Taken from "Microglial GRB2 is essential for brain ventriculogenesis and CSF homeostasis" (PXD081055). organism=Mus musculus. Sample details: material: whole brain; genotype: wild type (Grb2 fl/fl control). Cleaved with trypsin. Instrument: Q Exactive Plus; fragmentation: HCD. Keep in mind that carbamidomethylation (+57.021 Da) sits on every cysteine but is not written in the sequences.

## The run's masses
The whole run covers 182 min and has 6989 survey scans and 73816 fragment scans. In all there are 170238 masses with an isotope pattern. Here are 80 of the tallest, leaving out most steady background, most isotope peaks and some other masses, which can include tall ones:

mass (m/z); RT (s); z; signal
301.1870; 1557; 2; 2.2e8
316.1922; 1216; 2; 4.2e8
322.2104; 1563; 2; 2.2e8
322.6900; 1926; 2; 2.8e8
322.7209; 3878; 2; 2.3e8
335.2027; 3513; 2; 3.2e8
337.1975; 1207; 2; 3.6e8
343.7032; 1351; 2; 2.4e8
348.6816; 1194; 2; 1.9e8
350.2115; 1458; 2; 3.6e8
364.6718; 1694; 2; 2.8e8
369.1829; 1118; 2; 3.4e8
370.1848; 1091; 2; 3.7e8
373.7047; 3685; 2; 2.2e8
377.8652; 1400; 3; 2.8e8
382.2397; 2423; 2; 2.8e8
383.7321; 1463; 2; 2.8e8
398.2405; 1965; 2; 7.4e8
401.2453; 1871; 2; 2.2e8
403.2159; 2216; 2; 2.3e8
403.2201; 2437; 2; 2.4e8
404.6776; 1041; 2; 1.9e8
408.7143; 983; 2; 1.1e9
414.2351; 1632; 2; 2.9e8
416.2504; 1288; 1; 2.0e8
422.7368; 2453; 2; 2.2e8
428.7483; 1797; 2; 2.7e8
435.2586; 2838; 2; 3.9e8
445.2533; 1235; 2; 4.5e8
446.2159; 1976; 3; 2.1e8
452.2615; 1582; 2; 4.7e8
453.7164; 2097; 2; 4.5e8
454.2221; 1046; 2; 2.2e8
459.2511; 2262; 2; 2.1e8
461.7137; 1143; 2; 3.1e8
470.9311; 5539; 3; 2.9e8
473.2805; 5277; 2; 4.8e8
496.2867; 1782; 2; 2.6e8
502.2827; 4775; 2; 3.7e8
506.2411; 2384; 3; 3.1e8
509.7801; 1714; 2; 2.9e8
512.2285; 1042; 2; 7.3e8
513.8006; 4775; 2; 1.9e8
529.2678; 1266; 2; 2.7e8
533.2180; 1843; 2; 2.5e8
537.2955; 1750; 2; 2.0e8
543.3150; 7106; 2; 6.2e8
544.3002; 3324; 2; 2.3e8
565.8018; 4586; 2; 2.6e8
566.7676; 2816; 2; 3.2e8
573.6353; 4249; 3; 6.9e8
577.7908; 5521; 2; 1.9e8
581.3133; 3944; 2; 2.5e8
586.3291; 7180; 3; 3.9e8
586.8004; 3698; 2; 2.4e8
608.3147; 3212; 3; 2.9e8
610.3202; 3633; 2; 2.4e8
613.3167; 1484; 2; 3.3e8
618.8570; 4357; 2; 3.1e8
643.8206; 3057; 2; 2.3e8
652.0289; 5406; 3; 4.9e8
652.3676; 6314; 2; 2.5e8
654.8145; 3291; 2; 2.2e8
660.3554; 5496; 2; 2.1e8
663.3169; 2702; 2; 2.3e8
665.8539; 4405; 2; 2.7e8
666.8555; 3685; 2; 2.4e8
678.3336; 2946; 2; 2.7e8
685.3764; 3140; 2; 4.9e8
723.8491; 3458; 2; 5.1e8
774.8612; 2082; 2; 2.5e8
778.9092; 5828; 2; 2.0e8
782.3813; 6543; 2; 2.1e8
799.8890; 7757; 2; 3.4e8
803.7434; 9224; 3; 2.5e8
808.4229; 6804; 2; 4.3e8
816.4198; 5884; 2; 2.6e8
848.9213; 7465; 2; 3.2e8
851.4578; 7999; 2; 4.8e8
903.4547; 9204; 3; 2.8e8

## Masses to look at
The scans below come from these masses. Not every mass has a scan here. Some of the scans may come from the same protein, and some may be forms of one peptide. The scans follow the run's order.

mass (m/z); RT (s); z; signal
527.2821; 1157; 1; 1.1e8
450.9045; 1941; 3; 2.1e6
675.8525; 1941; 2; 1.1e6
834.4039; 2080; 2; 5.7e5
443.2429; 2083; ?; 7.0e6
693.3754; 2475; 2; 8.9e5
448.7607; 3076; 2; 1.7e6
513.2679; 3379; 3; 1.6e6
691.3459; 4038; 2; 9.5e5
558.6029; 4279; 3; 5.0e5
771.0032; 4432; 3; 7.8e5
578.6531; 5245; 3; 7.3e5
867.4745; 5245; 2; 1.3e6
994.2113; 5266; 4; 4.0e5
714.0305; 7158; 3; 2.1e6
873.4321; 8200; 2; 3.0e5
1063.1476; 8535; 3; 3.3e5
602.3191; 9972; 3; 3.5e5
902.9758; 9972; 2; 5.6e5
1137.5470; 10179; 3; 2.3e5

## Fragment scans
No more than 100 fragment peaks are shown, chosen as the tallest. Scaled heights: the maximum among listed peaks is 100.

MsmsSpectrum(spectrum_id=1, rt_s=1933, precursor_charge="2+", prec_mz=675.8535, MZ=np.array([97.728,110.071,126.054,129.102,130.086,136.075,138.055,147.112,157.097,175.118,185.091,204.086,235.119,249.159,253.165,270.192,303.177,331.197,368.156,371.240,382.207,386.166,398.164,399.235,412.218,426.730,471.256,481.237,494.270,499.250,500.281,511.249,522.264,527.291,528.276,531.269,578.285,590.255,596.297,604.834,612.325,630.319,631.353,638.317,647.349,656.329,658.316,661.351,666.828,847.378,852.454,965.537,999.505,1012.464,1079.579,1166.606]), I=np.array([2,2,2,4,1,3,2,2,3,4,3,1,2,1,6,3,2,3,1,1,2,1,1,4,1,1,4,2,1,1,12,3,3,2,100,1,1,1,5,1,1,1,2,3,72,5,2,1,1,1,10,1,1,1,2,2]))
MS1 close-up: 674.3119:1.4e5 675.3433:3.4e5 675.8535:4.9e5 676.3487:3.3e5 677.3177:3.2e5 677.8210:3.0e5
Hits:
1. SPSGGLPVSTHPSK (99%)
From: Protein piccolo (Pclo, Q9QYX7)
Ion assignments:
852.45  y8
656.33  y6
596.30  b7
129.10  y1-H2O
471.26  a6
331.20  y3
157.10  a2
185.09  b2
638.32  y6-H2O
1166.61  y12
481.24  b6-H2O
147.11  y1
110.07  imm. H
1079.58  y11
426.73  y8^2
499.25  b6
386.17  b5
368.16  b5-H2O
965.54  y9
130.09  y1-NH3
578.29  b7-H2O

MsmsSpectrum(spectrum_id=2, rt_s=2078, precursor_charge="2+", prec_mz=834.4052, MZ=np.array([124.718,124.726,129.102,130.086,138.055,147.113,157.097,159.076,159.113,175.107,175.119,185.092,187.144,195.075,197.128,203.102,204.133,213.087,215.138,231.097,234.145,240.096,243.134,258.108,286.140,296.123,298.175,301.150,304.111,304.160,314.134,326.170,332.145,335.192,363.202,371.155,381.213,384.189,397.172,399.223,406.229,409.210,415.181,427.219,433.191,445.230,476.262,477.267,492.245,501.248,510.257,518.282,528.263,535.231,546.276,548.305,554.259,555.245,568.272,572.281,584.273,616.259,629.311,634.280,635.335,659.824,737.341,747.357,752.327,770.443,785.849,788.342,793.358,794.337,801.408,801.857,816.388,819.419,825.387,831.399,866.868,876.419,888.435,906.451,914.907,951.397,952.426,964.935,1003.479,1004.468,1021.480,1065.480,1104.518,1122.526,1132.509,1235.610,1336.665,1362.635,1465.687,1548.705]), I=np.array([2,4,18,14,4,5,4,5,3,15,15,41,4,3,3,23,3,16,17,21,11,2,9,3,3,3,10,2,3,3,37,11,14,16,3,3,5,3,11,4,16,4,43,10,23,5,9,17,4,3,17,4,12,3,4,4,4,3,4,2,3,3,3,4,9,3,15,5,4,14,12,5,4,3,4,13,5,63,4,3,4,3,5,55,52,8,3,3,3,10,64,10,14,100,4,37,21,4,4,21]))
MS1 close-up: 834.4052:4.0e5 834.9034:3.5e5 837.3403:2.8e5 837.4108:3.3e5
Hits:
1. TTETLTDSPSSAAATSK (99%)
From: Protein piccolo (Pclo, Q9QYX7)
Ion assignments:
1122.53  y12
1021.48  y11
819.42  y9
906.45  y10
415.18  b4-H2O
185.09  b2-H2O
1235.61  y13
314.13  b3-H2O
203.10  b2
433.19  b4
1336.67  y14
231.10  int. TE
129.10  y1-H2O
477.27  y5
215.14  int. TL
406.23  y4
335.19  y3
213.09  int. TE-H2O
175.11  a2
130.09  y1-NH3
1104.52  y12-H2O
332.15  b3
528.26  b5-H2O
234.15  y2
635.34  y7
147.11  y1
159.08  int. SA
888.44  y10-H2O
445.23  int. TETL
187.14  int. TL-CO
801.41  y9-H2O
548.31  y6
1465.69  y15
518.28  a5
546.28  b5
629.31  b6-H2O
197.13  int. TL-H2O
659.82  y14-H2O^2
301.15  int. SAAA

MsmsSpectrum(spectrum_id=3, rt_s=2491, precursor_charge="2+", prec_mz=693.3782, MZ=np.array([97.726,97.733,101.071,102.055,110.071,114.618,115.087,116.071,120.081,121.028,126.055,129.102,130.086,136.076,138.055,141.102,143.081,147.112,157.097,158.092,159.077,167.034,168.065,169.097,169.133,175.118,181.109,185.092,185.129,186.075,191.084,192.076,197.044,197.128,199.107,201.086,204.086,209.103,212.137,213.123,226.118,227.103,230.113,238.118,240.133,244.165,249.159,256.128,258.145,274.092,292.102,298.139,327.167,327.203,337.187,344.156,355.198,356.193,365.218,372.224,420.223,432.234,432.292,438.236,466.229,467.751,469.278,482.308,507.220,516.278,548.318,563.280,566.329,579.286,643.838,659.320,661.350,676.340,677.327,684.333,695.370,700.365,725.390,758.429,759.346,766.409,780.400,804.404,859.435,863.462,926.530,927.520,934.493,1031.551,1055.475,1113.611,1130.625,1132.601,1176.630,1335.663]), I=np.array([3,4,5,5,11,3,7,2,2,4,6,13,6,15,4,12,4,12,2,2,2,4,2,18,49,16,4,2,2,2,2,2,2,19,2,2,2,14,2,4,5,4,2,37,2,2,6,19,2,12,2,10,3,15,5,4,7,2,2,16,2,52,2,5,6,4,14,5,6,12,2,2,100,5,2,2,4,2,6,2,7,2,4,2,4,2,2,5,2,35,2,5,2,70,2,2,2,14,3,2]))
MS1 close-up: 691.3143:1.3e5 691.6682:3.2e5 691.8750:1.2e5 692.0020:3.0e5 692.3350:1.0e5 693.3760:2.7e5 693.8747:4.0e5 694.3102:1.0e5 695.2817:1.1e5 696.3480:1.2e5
Hits:
1. ASPVPAPAEPPPQK (99%)
From: Protein piccolo (Pclo, Q9QYX7)
Ion assignments:
566.33  y5
1031.55  y10
432.23  y8^2
169.13  int. PV-CO
238.12  b3-H2O
863.46  y8
256.13  b3
197.13  int. PV
169.10  int. PA
372.22  y3
327.20  a4
469.28  y4
129.10  y1-H2O
141.10  int. PA-CO
516.28  y10^2
147.11  y1
298.14  int. PAE
355.20  b4
695.37  y6
130.09  y1-NH3
466.23  int. PAPAE
101.07  imm. Q
226.12  int. PQ
102.06  imm. E
337.19  b4-H2O
467.75  y9^2
227.10  int. EP
420.22  int. PPPQ
199.11  int. EP-CO
258.15  y2-NH3
563.28  int. PAPAEP
365.22  int. PVPA
185.09  int. SP
934.49  y9
766.41  y7
1130.63  y11
240.13  int. APA
157.10  int. SP-CO
159.08  b2
201.09  int. AE

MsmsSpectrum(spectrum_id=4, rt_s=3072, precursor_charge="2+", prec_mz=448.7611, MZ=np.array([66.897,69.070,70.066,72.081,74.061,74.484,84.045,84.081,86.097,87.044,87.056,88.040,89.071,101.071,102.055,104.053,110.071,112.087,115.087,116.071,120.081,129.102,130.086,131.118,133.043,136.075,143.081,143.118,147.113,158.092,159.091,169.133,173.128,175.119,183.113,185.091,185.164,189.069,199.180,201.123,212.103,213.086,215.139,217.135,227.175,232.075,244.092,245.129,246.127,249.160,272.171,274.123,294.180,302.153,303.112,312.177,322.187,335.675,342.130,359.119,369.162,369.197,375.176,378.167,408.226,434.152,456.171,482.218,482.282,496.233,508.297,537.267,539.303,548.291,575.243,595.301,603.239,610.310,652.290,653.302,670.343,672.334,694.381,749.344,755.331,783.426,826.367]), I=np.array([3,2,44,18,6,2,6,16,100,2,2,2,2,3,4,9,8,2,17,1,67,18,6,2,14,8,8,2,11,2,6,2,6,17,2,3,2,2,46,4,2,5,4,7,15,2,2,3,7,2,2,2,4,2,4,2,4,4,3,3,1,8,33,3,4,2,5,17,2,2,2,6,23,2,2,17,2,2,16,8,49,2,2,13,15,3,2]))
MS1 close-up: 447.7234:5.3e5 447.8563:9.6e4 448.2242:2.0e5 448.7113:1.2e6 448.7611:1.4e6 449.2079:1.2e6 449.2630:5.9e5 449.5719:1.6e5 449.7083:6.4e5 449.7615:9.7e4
Hits:
1. LIMGIGHR (99%)
From: ATP-citrate synthase (Acly, Q91V92)
Ion assignments:
86.10  imm. L/I
670.34  y6
199.18  a2
539.30  y5
175.12  y1
227.18  b2
104.05  imm. M
110.07  imm. H
369.20  y3
335.68  y6^2
783.43  y7
158.09  y1-NH3
482.28  y4
112.09  imm. R-NH3
302.15  int. IMG
312.18  y2

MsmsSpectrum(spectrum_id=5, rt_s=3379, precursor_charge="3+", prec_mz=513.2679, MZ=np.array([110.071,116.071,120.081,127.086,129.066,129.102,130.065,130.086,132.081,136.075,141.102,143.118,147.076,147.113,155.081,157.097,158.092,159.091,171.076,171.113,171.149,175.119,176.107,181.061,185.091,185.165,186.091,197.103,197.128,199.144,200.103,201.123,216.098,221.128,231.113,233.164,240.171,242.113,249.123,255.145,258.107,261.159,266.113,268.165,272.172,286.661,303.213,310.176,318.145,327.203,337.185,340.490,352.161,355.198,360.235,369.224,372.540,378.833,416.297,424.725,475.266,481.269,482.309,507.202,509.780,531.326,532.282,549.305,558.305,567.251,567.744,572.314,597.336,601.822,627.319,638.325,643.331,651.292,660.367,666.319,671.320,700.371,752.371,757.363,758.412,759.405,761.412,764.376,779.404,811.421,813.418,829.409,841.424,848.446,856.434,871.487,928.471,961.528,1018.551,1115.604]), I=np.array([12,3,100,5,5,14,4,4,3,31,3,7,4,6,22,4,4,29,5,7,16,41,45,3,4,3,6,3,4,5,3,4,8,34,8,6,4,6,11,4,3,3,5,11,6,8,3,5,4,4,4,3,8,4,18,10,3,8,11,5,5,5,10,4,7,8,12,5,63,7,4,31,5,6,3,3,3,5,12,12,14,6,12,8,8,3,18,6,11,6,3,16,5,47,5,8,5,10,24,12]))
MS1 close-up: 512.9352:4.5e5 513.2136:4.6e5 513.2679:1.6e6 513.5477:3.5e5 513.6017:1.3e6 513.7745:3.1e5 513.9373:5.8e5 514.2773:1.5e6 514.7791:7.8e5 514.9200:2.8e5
Hits:
1. FTSSPGLSTEDLKR (99%)
From: Peripheral plasma membrane protein CASK (Cask, O70589)
Ion assignments:
120.08  imm. F
558.31  y10^2
848.45  y7
175.12  y1
221.13  a2
1018.55  y9
155.08  int. PG
761.41  y6
1115.60  y10
660.37  y5
249.12  b2
416.30  y3
268.17  int. PGL
961.53  y8
231.11  b2-H2O
531.33  y4
143.12  int. GL-CO
509.78  y9^2
171.11  int. GL
601.82  y11^2
242.11  int. SPG
127.09  int. PG-CO
481.27  y8^2
424.73  y7^2
549.31  y10-H2O^2
158.09  y1-NH3
201.12  int. LS
355.20  int. SPGL
318.15  b3-H2O
185.09  int. SP
157.10  int. SP-CO
303.21  y2

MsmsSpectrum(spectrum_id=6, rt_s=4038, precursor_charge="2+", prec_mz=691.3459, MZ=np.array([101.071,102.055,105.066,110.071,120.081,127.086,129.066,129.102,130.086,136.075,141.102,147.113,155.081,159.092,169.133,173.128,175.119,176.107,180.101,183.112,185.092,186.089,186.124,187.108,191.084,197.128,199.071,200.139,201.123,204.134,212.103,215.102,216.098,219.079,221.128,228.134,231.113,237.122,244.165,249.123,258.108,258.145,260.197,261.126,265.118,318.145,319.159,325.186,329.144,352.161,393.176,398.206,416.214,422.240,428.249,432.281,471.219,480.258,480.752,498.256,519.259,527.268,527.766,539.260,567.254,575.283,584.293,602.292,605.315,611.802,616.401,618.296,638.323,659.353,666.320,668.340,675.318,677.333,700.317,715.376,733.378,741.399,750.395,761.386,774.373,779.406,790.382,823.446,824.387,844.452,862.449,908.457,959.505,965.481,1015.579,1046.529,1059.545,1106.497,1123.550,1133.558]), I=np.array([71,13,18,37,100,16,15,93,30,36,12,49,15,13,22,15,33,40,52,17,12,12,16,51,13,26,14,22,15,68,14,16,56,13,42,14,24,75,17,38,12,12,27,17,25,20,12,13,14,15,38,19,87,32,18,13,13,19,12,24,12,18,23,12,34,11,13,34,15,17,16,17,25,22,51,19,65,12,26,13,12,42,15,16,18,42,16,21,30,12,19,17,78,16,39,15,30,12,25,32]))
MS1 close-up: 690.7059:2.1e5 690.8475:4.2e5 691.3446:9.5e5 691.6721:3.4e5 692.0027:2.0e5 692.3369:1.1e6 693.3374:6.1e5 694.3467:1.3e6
Relative to scan 5, this peptide measures about 156.10 Da lighter. The peaks in common include scan 5's b2. Moved by the same mass: that scan's y2 to 147.11 (y1 here), y3 to 260.20 (y2 here), y6 to 605.32 (y5 here), y9 to 862.45 (y8 here), y10 to 959.51 (y9 here).
Hits:
1. FTSSPGLSTEDLK (99%)
From: Peripheral plasma membrane protein CASK (Cask, O70589)
Ion assignments:
120.08  imm. F
129.10  y1-H2O
959.51  y9
675.32  y6-NH3
147.11  y1
221.13  a2
249.12  b2
1133.56  y11
130.09  y1-NH3
260.20  y2
231.11  b2-H2O
318.15  b3-H2O
862.45  y8
480.26  y9^2
605.32  y5
1046.53  y10
329.14  int. SSPG
102.06  imm. E
258.15  int. GLS
844.45  y8-H2O

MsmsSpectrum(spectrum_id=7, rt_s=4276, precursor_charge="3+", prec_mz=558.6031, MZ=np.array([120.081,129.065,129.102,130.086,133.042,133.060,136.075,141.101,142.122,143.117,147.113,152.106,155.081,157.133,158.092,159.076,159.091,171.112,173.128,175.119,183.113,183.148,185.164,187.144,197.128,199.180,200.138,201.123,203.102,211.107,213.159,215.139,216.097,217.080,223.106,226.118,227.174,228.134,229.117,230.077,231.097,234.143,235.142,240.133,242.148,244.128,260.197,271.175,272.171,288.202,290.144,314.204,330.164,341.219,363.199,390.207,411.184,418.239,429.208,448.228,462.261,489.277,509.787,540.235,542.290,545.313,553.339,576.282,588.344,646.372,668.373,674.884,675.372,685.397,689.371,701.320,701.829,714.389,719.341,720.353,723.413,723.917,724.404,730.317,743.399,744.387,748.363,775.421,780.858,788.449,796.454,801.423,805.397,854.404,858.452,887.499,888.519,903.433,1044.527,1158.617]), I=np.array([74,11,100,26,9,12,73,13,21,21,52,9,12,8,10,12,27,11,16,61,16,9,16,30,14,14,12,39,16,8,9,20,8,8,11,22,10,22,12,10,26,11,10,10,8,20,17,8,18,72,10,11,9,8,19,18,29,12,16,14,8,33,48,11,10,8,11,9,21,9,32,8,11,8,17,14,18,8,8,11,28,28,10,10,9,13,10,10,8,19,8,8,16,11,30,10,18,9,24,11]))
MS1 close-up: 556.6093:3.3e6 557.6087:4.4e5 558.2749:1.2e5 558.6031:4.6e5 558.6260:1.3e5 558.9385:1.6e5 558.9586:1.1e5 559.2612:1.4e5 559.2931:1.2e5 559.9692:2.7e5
Hits:
1. LTDNGEWGSHSVMLK (99%)
From: Endosome/lysosome-associated apoptosis and autophagy regulator family member 2 (Elapor2, Q3UZV7)
Ion assignments:
129.10  y1-H2O
147.11  y1
858.45  y8
187.14  a2
159.09  imm. W
130.09  y1-NH3
1044.53  y9
215.14  b2
260.20  y2
197.13  b2-H2O
540.24  b10-H2O^2
330.16  b3
714.39  y6
801.42  y7
780.86  y14^2

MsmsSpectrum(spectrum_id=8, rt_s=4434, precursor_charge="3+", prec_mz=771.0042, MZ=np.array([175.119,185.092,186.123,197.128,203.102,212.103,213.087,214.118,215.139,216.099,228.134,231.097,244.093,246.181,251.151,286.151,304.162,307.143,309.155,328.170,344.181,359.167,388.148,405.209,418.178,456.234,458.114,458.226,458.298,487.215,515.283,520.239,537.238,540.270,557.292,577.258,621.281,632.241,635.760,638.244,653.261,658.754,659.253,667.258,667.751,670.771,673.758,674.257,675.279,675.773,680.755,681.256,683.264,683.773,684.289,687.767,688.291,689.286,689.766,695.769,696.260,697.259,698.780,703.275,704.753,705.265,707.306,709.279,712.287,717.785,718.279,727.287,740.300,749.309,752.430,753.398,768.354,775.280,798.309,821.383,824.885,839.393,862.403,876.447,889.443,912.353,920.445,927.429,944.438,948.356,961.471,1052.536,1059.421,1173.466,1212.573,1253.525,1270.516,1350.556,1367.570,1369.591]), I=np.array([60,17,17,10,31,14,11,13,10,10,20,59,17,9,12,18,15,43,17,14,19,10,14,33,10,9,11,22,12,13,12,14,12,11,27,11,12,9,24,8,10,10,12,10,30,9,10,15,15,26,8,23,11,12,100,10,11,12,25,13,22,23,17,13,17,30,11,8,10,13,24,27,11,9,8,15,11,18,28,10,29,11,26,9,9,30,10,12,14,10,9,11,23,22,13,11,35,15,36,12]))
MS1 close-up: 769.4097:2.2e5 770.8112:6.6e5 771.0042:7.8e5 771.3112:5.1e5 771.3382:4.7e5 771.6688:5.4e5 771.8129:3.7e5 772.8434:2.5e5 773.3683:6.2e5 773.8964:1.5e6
Hits:
1. TELNVGSQDPPNFNTCTECK (99%)
From: Protein piccolo (Pclo, Q9QYX7)
Ion assignments:
684.29  y11^2
231.10  b2
307.14  y2
1367.57  y11
1270.52  y10
203.10  a2
912.35  y7
798.31  y6
557.29  b5
675.77  y11-NH3^2
635.76  y10^2
1059.42  y8
697.26  y5
458.23  b4
1173.47  y9
344.18  b3
309.16  int. PPN
675.28  y11-H2O^2
388.15  int. GSQD
944.44  b9
537.24  y4
213.09  b2-H2O
540.27  b5-NH3
418.18  y3-H2O

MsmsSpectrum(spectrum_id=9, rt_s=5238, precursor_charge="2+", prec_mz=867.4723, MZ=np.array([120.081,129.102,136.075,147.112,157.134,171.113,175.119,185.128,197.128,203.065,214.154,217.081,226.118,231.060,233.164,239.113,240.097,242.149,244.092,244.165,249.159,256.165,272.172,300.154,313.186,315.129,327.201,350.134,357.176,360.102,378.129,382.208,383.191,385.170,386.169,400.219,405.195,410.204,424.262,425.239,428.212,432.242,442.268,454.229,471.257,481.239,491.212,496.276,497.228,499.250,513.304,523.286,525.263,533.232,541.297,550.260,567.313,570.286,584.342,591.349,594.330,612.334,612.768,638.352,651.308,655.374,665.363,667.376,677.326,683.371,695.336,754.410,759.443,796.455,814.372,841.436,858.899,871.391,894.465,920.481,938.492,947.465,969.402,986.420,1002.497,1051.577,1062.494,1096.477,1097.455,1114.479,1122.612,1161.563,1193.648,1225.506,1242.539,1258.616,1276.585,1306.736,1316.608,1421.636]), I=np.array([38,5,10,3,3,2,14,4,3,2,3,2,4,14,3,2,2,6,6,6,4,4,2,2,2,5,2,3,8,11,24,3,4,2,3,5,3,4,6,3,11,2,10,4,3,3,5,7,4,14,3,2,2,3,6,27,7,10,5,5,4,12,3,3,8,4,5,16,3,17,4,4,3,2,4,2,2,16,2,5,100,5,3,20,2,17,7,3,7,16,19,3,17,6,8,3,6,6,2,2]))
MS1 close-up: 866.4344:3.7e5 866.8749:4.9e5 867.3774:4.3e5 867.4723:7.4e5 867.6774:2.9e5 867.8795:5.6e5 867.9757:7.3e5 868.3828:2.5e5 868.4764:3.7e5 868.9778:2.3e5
Hits:
1. ALGGELAAIPSSPQPTPK (99%)
From: Protein piccolo (Pclo, Q9QYX7)
Ion assignments:
938.49  y9
1122.61  y11
1193.65  y12
683.37  b8
1051.58  y10
667.38  y6
612.33  b7
428.21  b5
442.27  y4
357.18  int. LGGE
244.09  int. GGE
244.17  y2
541.30  b6
1306.74  y13
242.15  b3
665.36  b8-H2O
584.34  a7
920.48  y9-H2O
400.22  a5
129.10  y1-H2O
410.20  b5-H2O
655.37  a8
754.41  y7
256.17  int. LAA
185.13  b2
226.12  int. PQ
513.30  a6
157.13  a2
214.15  a3
147.11  y1
425.24  y4-NH3
300.15  int. GEL
523.29  b6-H2O
841.44  y8
327.20  y3-H2O
796.46  b9
171.11  int. LG

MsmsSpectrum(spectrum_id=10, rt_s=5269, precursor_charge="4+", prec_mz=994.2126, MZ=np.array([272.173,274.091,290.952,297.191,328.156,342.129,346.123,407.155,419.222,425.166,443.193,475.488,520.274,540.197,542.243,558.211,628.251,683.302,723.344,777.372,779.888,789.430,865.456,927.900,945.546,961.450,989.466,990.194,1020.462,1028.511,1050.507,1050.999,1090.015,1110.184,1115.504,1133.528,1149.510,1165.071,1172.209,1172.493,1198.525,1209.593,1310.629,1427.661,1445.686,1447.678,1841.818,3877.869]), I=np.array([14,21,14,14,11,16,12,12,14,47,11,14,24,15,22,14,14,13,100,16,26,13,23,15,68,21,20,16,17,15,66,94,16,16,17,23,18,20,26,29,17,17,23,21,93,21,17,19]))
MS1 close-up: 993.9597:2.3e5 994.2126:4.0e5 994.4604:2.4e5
Hits:
1. QETTDADETQAYYKVEPSLEDLPAKENQEETGNTK via the M+2 peak (60%)
From: Ermin (Ermn, Q5EBJ4), if the peptide is right
Ion assignments:
723.34  y13^2
1445.69  y13
1050.51  y19^2
1172.49  b11-H2O
779.89  y14^2
520.27  y5
542.24  int. PSLED
1427.66  y13-H2O
989.47  parent-NH3^4
1149.51  y10
1020.46  y9
1198.53  b21-H2O^2
342.13  b3-NH3
927.90  b16-H2O^2
628.25  b6-H2O
297.19  int. PAK
558.21  b5-NH3
419.22  y4
346.12  int. DET

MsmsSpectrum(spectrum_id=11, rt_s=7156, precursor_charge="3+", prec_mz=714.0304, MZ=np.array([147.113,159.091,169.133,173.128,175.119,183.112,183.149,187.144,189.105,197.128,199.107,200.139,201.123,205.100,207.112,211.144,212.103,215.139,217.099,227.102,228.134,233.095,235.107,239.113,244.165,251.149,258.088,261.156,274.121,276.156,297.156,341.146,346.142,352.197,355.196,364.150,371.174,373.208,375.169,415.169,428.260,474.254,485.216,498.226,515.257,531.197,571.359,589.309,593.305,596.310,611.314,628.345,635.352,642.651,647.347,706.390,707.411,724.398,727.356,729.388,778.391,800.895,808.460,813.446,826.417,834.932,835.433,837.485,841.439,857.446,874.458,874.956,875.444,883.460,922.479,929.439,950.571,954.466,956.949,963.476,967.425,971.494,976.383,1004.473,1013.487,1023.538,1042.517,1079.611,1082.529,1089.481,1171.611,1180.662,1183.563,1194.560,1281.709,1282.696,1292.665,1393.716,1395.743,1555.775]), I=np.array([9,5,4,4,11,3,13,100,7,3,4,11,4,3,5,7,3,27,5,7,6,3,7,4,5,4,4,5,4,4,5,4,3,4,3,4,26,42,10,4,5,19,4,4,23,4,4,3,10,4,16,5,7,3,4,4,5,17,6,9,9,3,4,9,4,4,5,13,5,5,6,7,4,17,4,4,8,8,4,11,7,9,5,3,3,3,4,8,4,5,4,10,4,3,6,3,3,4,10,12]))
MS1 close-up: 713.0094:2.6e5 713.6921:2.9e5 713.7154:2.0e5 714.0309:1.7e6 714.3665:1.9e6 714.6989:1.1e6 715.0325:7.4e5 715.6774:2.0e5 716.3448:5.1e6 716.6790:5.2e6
Hits:
1. TICPLCNTTELLLHTPEK (99%)
From: Protein piccolo (Pclo, Q9QYX7)
Ion assignments:
187.14  a2
373.21  y3
215.14  b2
371.17  int. ICP
474.25  y4
883.46  y15^2
724.40  y6
611.31  y5
837.49  y7
183.15  int. PL-CO
1555.78  y13
963.48  y16^2
1395.74  y12
375.17  b3
1180.66  y10
593.31  y5-H2O
778.39  y13^2
147.11  y1
950.57  y8
954.47  y16-H2O^2
1079.61  y9
227.10  int. PE
211.14  int. PL
874.96  y15-NH3^2
1281.71  y11
874.46  y15-H2O^2
297.16  y5-H2O^2
835.43  y14^2 13C
834.93  y14^2
258.09  int. CP
875.44  b15-H2O^2
826.42  y14-NH3^2
199.11  int. TP
239.11  int. HT
352.20  int. LHT
276.16  y2
251.15  int. LH
706.39  y6-H2O
485.22  int. PLCN
274.12  int. IC
642.65  y16^3
355.20  y3-H2O
197.13  b2-H2O
589.31  y15^3

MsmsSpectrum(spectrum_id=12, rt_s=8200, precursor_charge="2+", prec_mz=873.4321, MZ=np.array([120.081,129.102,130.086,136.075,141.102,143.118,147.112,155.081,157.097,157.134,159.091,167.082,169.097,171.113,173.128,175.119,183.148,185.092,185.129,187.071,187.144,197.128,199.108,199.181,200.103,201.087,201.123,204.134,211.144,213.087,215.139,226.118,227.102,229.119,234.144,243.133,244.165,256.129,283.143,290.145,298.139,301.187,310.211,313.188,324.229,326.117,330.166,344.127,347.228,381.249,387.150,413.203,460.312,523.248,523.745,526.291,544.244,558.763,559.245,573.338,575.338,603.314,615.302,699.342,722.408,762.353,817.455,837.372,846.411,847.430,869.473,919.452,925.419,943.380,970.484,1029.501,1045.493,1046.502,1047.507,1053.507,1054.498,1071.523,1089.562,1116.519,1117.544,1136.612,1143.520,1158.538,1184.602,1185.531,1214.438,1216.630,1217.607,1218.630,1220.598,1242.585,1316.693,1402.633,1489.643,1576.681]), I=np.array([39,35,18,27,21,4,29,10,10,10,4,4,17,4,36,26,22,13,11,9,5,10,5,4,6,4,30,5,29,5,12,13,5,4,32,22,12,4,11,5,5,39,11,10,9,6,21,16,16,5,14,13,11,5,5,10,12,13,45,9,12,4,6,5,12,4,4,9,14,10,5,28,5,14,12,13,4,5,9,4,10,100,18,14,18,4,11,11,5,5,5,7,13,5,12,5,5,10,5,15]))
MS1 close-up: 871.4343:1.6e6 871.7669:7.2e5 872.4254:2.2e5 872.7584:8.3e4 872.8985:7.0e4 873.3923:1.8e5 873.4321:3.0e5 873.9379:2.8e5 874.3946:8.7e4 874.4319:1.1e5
Hits:
1. SIEMTIPQFQNFYK (99%)
From: COMM domain-containing protein 6 (Commd6, Q3V4B5)
Ion assignments:
1071.52  y8
120.08  imm. F
173.13  a2
129.10  y1-H2O
201.12  b2
147.11  y1
136.08  imm. Y
330.17  b3
130.09  y1-NH3
846.41  y6
1029.50  b9-H2O
544.24  b5-H2O
1158.54  b10-NH3
1054.50  y8-NH3
1047.51  b9
1184.60  y9
699.34  y5
762.35  int. PQFQNF

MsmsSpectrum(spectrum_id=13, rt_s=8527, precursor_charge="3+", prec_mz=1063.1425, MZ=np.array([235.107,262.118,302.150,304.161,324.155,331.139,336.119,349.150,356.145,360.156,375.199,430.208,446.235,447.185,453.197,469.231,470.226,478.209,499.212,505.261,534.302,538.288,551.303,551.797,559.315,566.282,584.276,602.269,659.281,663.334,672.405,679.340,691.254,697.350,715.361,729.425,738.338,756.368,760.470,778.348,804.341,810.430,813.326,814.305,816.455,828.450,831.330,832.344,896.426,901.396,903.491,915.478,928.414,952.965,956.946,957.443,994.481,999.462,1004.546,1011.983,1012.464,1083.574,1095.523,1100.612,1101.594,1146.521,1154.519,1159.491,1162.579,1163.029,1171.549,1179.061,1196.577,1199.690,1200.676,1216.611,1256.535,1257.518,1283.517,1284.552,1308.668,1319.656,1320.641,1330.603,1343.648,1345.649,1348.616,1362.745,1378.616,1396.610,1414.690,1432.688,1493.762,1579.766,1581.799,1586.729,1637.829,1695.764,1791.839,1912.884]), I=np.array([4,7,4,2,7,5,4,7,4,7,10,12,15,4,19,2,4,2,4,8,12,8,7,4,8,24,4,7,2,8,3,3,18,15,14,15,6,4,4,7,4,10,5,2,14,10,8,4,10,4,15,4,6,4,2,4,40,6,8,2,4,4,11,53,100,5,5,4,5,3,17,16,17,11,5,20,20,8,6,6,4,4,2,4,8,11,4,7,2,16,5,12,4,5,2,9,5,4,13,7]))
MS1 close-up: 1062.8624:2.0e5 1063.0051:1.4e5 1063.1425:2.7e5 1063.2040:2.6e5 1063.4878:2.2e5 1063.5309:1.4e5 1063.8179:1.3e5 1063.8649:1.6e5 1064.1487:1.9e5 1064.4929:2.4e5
Hits:
1. FNSFYGDPPEELPDFSEDPTSSGLLAAER (90%)
From: Peripheral plasma membrane protein CASK (Cask, O70589)
Ion assignments:
1101.59  y11
566.28  int. PPEEL
1216.61  y12
453.20  int. PPEE
691.25  int. PDFSED
1179.06  y22^2
1396.61  b12
903.49  y9
446.24  y4
729.43  y7
816.46  y8
1791.84  y17
1432.69  y14
1345.65  y13
375.20  y3
896.43  y17^2
559.32  y5
663.33  int. PPEELP
1004.55  y10
831.33  b7
551.30  y11^2
349.15  b3
360.16  int. PDF
324.16  int. PPE
262.12  b2
1283.52  b11
331.14  b3-H2O
1414.69  y14-H2O
1579.77  y15
813.33  b7-H2O
1083.57  y11-H2O
447.19  int. PDFS
952.97  y18^2
356.15  int. PEE
336.12  int. YGD
672.41  y6
304.16  y2
478.21  b4-H2O
659.28  b5
469.23  int. PEEL
814.31  b7-NH3

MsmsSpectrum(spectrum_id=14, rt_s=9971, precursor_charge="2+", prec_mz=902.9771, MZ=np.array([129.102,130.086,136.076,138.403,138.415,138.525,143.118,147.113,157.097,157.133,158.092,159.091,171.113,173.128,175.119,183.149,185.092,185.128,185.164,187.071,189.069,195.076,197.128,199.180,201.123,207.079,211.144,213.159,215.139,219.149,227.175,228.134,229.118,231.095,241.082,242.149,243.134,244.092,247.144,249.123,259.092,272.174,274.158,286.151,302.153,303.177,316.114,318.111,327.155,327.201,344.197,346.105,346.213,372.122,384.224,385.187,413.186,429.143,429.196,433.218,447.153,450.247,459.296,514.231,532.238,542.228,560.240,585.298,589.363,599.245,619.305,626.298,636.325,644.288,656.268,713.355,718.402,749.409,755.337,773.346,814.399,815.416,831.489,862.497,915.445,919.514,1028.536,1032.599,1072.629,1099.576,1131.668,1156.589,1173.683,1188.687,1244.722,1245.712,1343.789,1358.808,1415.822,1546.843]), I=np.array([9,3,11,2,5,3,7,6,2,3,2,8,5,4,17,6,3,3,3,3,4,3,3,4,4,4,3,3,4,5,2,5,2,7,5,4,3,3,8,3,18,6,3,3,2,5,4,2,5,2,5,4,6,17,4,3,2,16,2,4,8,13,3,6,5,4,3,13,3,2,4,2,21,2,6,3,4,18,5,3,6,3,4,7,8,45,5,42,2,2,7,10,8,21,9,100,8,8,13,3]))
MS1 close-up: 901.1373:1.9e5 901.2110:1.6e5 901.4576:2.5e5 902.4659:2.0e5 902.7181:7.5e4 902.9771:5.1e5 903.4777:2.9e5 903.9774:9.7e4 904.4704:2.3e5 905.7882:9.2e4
Hits:
1. EEMGIGGVLGLLWFQR (99%)
From: ATP-citrate synthase (Acly, Q91V92)
Ion assignments:
1245.71  y11
919.51  y7
1032.60  y8
1188.69  y10
636.33  y4
259.09  b2
749.41  y5
175.12  y1
372.12  b3-H2O
429.14  b4-H2O
1415.82  y13
450.25  y3
129.10  int. GV-CO
159.09  imm. W
447.15  b4
1131.67  y9
862.50  y6
143.12  int. GI-CO
231.10  a2
656.27  b7-H2O
303.18  y2
171.11  int. GI
228.13  int. GIG
755.34  b8-H2O
241.08  b2-H2O
542.23  b5-H2O
433.22  y3-NH3
199.18  int. LL-CO
189.07  int. MG
286.15  y2-NH3
560.24  b5
185.16  int. VL-CO
213.16  int. VL
773.35  b8
1546.84  y14
318.11  int. EMG
158.09  y1-NH3
327.20  int. IGGV
599.25  b6-H2O
157.10  int. GV
227.18  int. LL
302.15  int. MGI

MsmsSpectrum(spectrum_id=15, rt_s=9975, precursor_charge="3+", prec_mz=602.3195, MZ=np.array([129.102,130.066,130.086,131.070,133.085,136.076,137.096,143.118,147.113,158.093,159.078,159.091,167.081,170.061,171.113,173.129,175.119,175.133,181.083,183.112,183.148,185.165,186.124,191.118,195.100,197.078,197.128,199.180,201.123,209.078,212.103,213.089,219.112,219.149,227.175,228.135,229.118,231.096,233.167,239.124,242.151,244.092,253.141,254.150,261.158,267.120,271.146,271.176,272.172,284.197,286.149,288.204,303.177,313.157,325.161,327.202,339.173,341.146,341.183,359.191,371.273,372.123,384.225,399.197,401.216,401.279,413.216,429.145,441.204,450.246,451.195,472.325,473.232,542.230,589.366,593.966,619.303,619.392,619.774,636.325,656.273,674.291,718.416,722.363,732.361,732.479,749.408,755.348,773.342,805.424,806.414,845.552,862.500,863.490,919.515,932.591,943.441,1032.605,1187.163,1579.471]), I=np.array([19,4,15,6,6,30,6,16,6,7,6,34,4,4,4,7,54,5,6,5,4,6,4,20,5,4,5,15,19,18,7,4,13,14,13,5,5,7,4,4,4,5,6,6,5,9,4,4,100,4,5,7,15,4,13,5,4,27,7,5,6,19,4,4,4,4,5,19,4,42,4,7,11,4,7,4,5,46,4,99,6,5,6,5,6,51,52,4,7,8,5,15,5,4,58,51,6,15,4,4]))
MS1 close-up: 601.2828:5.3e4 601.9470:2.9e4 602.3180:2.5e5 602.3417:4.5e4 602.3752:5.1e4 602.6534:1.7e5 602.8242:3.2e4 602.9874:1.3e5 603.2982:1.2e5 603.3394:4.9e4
Same neutral mass as scan 14, at another charge and at about the same time. Shared peaks include scan 14's y1, y2, y3, y4, y5, y6, y7 and y8.
Hits:
1. EEMGIGGVLGLLWFQR (99%)
From: ATP-citrate synthase (Acly, Q91V92)
Ion assignments:
636.33  y4
919.52  y7
175.12  y1
749.41  y5
450.25  y3
159.09  imm. W
429.15  b4-H2O
372.12  b3-H2O
1032.61  y8
303.18  y2
158.09  y1-NH3
231.10  a2
773.34  b8
656.27  b7-H2O
619.30  y4-NH3
862.50  y6
327.20  int. IGGV
286.15  y2-NH3
228.14  int. GIG
755.35  b8-H2O
284.20  int. LGL
542.23  b5-H2O

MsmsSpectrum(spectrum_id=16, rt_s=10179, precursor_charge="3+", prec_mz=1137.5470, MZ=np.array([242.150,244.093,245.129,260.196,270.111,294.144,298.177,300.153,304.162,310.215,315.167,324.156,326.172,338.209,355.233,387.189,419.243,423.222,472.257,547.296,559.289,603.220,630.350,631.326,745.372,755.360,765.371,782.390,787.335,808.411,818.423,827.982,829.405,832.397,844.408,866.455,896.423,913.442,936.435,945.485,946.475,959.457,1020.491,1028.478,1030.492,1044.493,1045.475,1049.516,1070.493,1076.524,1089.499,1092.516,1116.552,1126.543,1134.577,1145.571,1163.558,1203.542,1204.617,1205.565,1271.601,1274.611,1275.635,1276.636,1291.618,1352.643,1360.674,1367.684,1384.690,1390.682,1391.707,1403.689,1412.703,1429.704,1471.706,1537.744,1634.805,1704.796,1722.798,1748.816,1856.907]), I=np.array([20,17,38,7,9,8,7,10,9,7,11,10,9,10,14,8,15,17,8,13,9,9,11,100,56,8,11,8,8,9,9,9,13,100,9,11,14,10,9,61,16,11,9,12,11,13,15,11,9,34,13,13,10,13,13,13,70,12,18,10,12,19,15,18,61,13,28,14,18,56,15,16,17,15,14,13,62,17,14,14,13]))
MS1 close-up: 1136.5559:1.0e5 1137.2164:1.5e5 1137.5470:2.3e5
Hits:
1. QLLSNPEMMVQIM(+15.99)ENPFVQSMLSNPDLMR via the M+2 peak (98%)
From: Ubiquilin-1 (Ubqln1, Q8R317)
Ion assignments:
631.33  y5
832.40  y7
1163.56  y10
1634.81  y14
945.49  y8
1291.62  y11
1390.68  y12
745.37  y6
245.13  int. PF
1076.52  y9
242.15  b2
1274.61  y11-NH3
1384.69  b12
244.09  int. EN
419.24  y3
1367.68  b12-NH3
1748.82  y15
896.42  b8-NH3
355.23  b3
1126.54  b10-NH3
1044.49  b9
1537.74  y13
1271.60  b11
765.37  b7-NH3
315.17  int. LSN
338.21  b3-NH3
913.44  b8
559.29  int. PFVQS
326.17  int. PDL
472.26  int. MVQI
782.39  b7

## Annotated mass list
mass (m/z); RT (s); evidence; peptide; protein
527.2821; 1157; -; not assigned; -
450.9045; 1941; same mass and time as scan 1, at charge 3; SPSGGLPVSTHPSK; Pclo
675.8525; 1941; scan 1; SPSGGLPVSTHPSK; Pclo
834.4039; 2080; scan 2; TTETLTDSPSSAAATSK; Pclo
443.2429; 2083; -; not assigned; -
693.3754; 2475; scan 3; ASPVPAPAEPPPQK; Pclo
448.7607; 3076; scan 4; LIMGIGHR; Acly
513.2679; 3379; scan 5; FTSSPGLSTEDLKR; Cask
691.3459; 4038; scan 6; FTSSPGLSTEDLK; Cask
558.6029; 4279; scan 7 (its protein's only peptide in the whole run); LTDNGEWGSHSVMLK; Elapor2 (rests on one peptide)
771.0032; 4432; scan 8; TELNVGSQDPPNFNTCTECK; Pclo
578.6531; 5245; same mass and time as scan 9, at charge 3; ALGGELAAIPSSPQPTPK; Pclo
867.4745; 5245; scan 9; ALGGELAAIPSSPQPTPK; Pclo
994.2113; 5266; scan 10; QETTDADETQAYYKVEPSLEDLPAKENQEETGNTK via the M+2 peak (uncertain); Ermn, if the peptide is right
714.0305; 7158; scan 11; TICPLCNTTELLLHTPEK; Pclo
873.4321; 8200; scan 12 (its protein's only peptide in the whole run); SIEMTIPQFQNFYK; Commd6 (rests on one peptide)
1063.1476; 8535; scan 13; FNSFYGDPPEELPDFSEDPTSSGLLAAER; Cask
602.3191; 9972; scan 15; EEMGIGGVLGLLWFQR; Acly
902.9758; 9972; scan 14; EEMGIGGVLGLLWFQR; Acly
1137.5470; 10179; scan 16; QLLSNPEMMVQIM(+15.99)ENPFVQSMLSNPDLMR via the M+2 peak; Ubqln1

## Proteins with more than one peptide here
- Scans 1, 2, 3, 8, 9 and 11: 6 peptides of Protein piccolo (Pclo, Q9QYX7). These scans cover residues 530-547, 588-605, 702-718, 1002-1021, 1072-1085 and 2306-2319 of its 5068 residues.
- Scans 4, 14 and 15: 2 peptides of ATP-citrate synthase (Acly, Q91V92). These scans cover residues 855-870 and 959-966 of its 1091 residues.
- Scans 5, 6 and 13: 3 peptides of Peripheral plasma membrane protein CASK (Cask, O70589). These scans cover residues 48-61 and 317-345 of its 926 residues.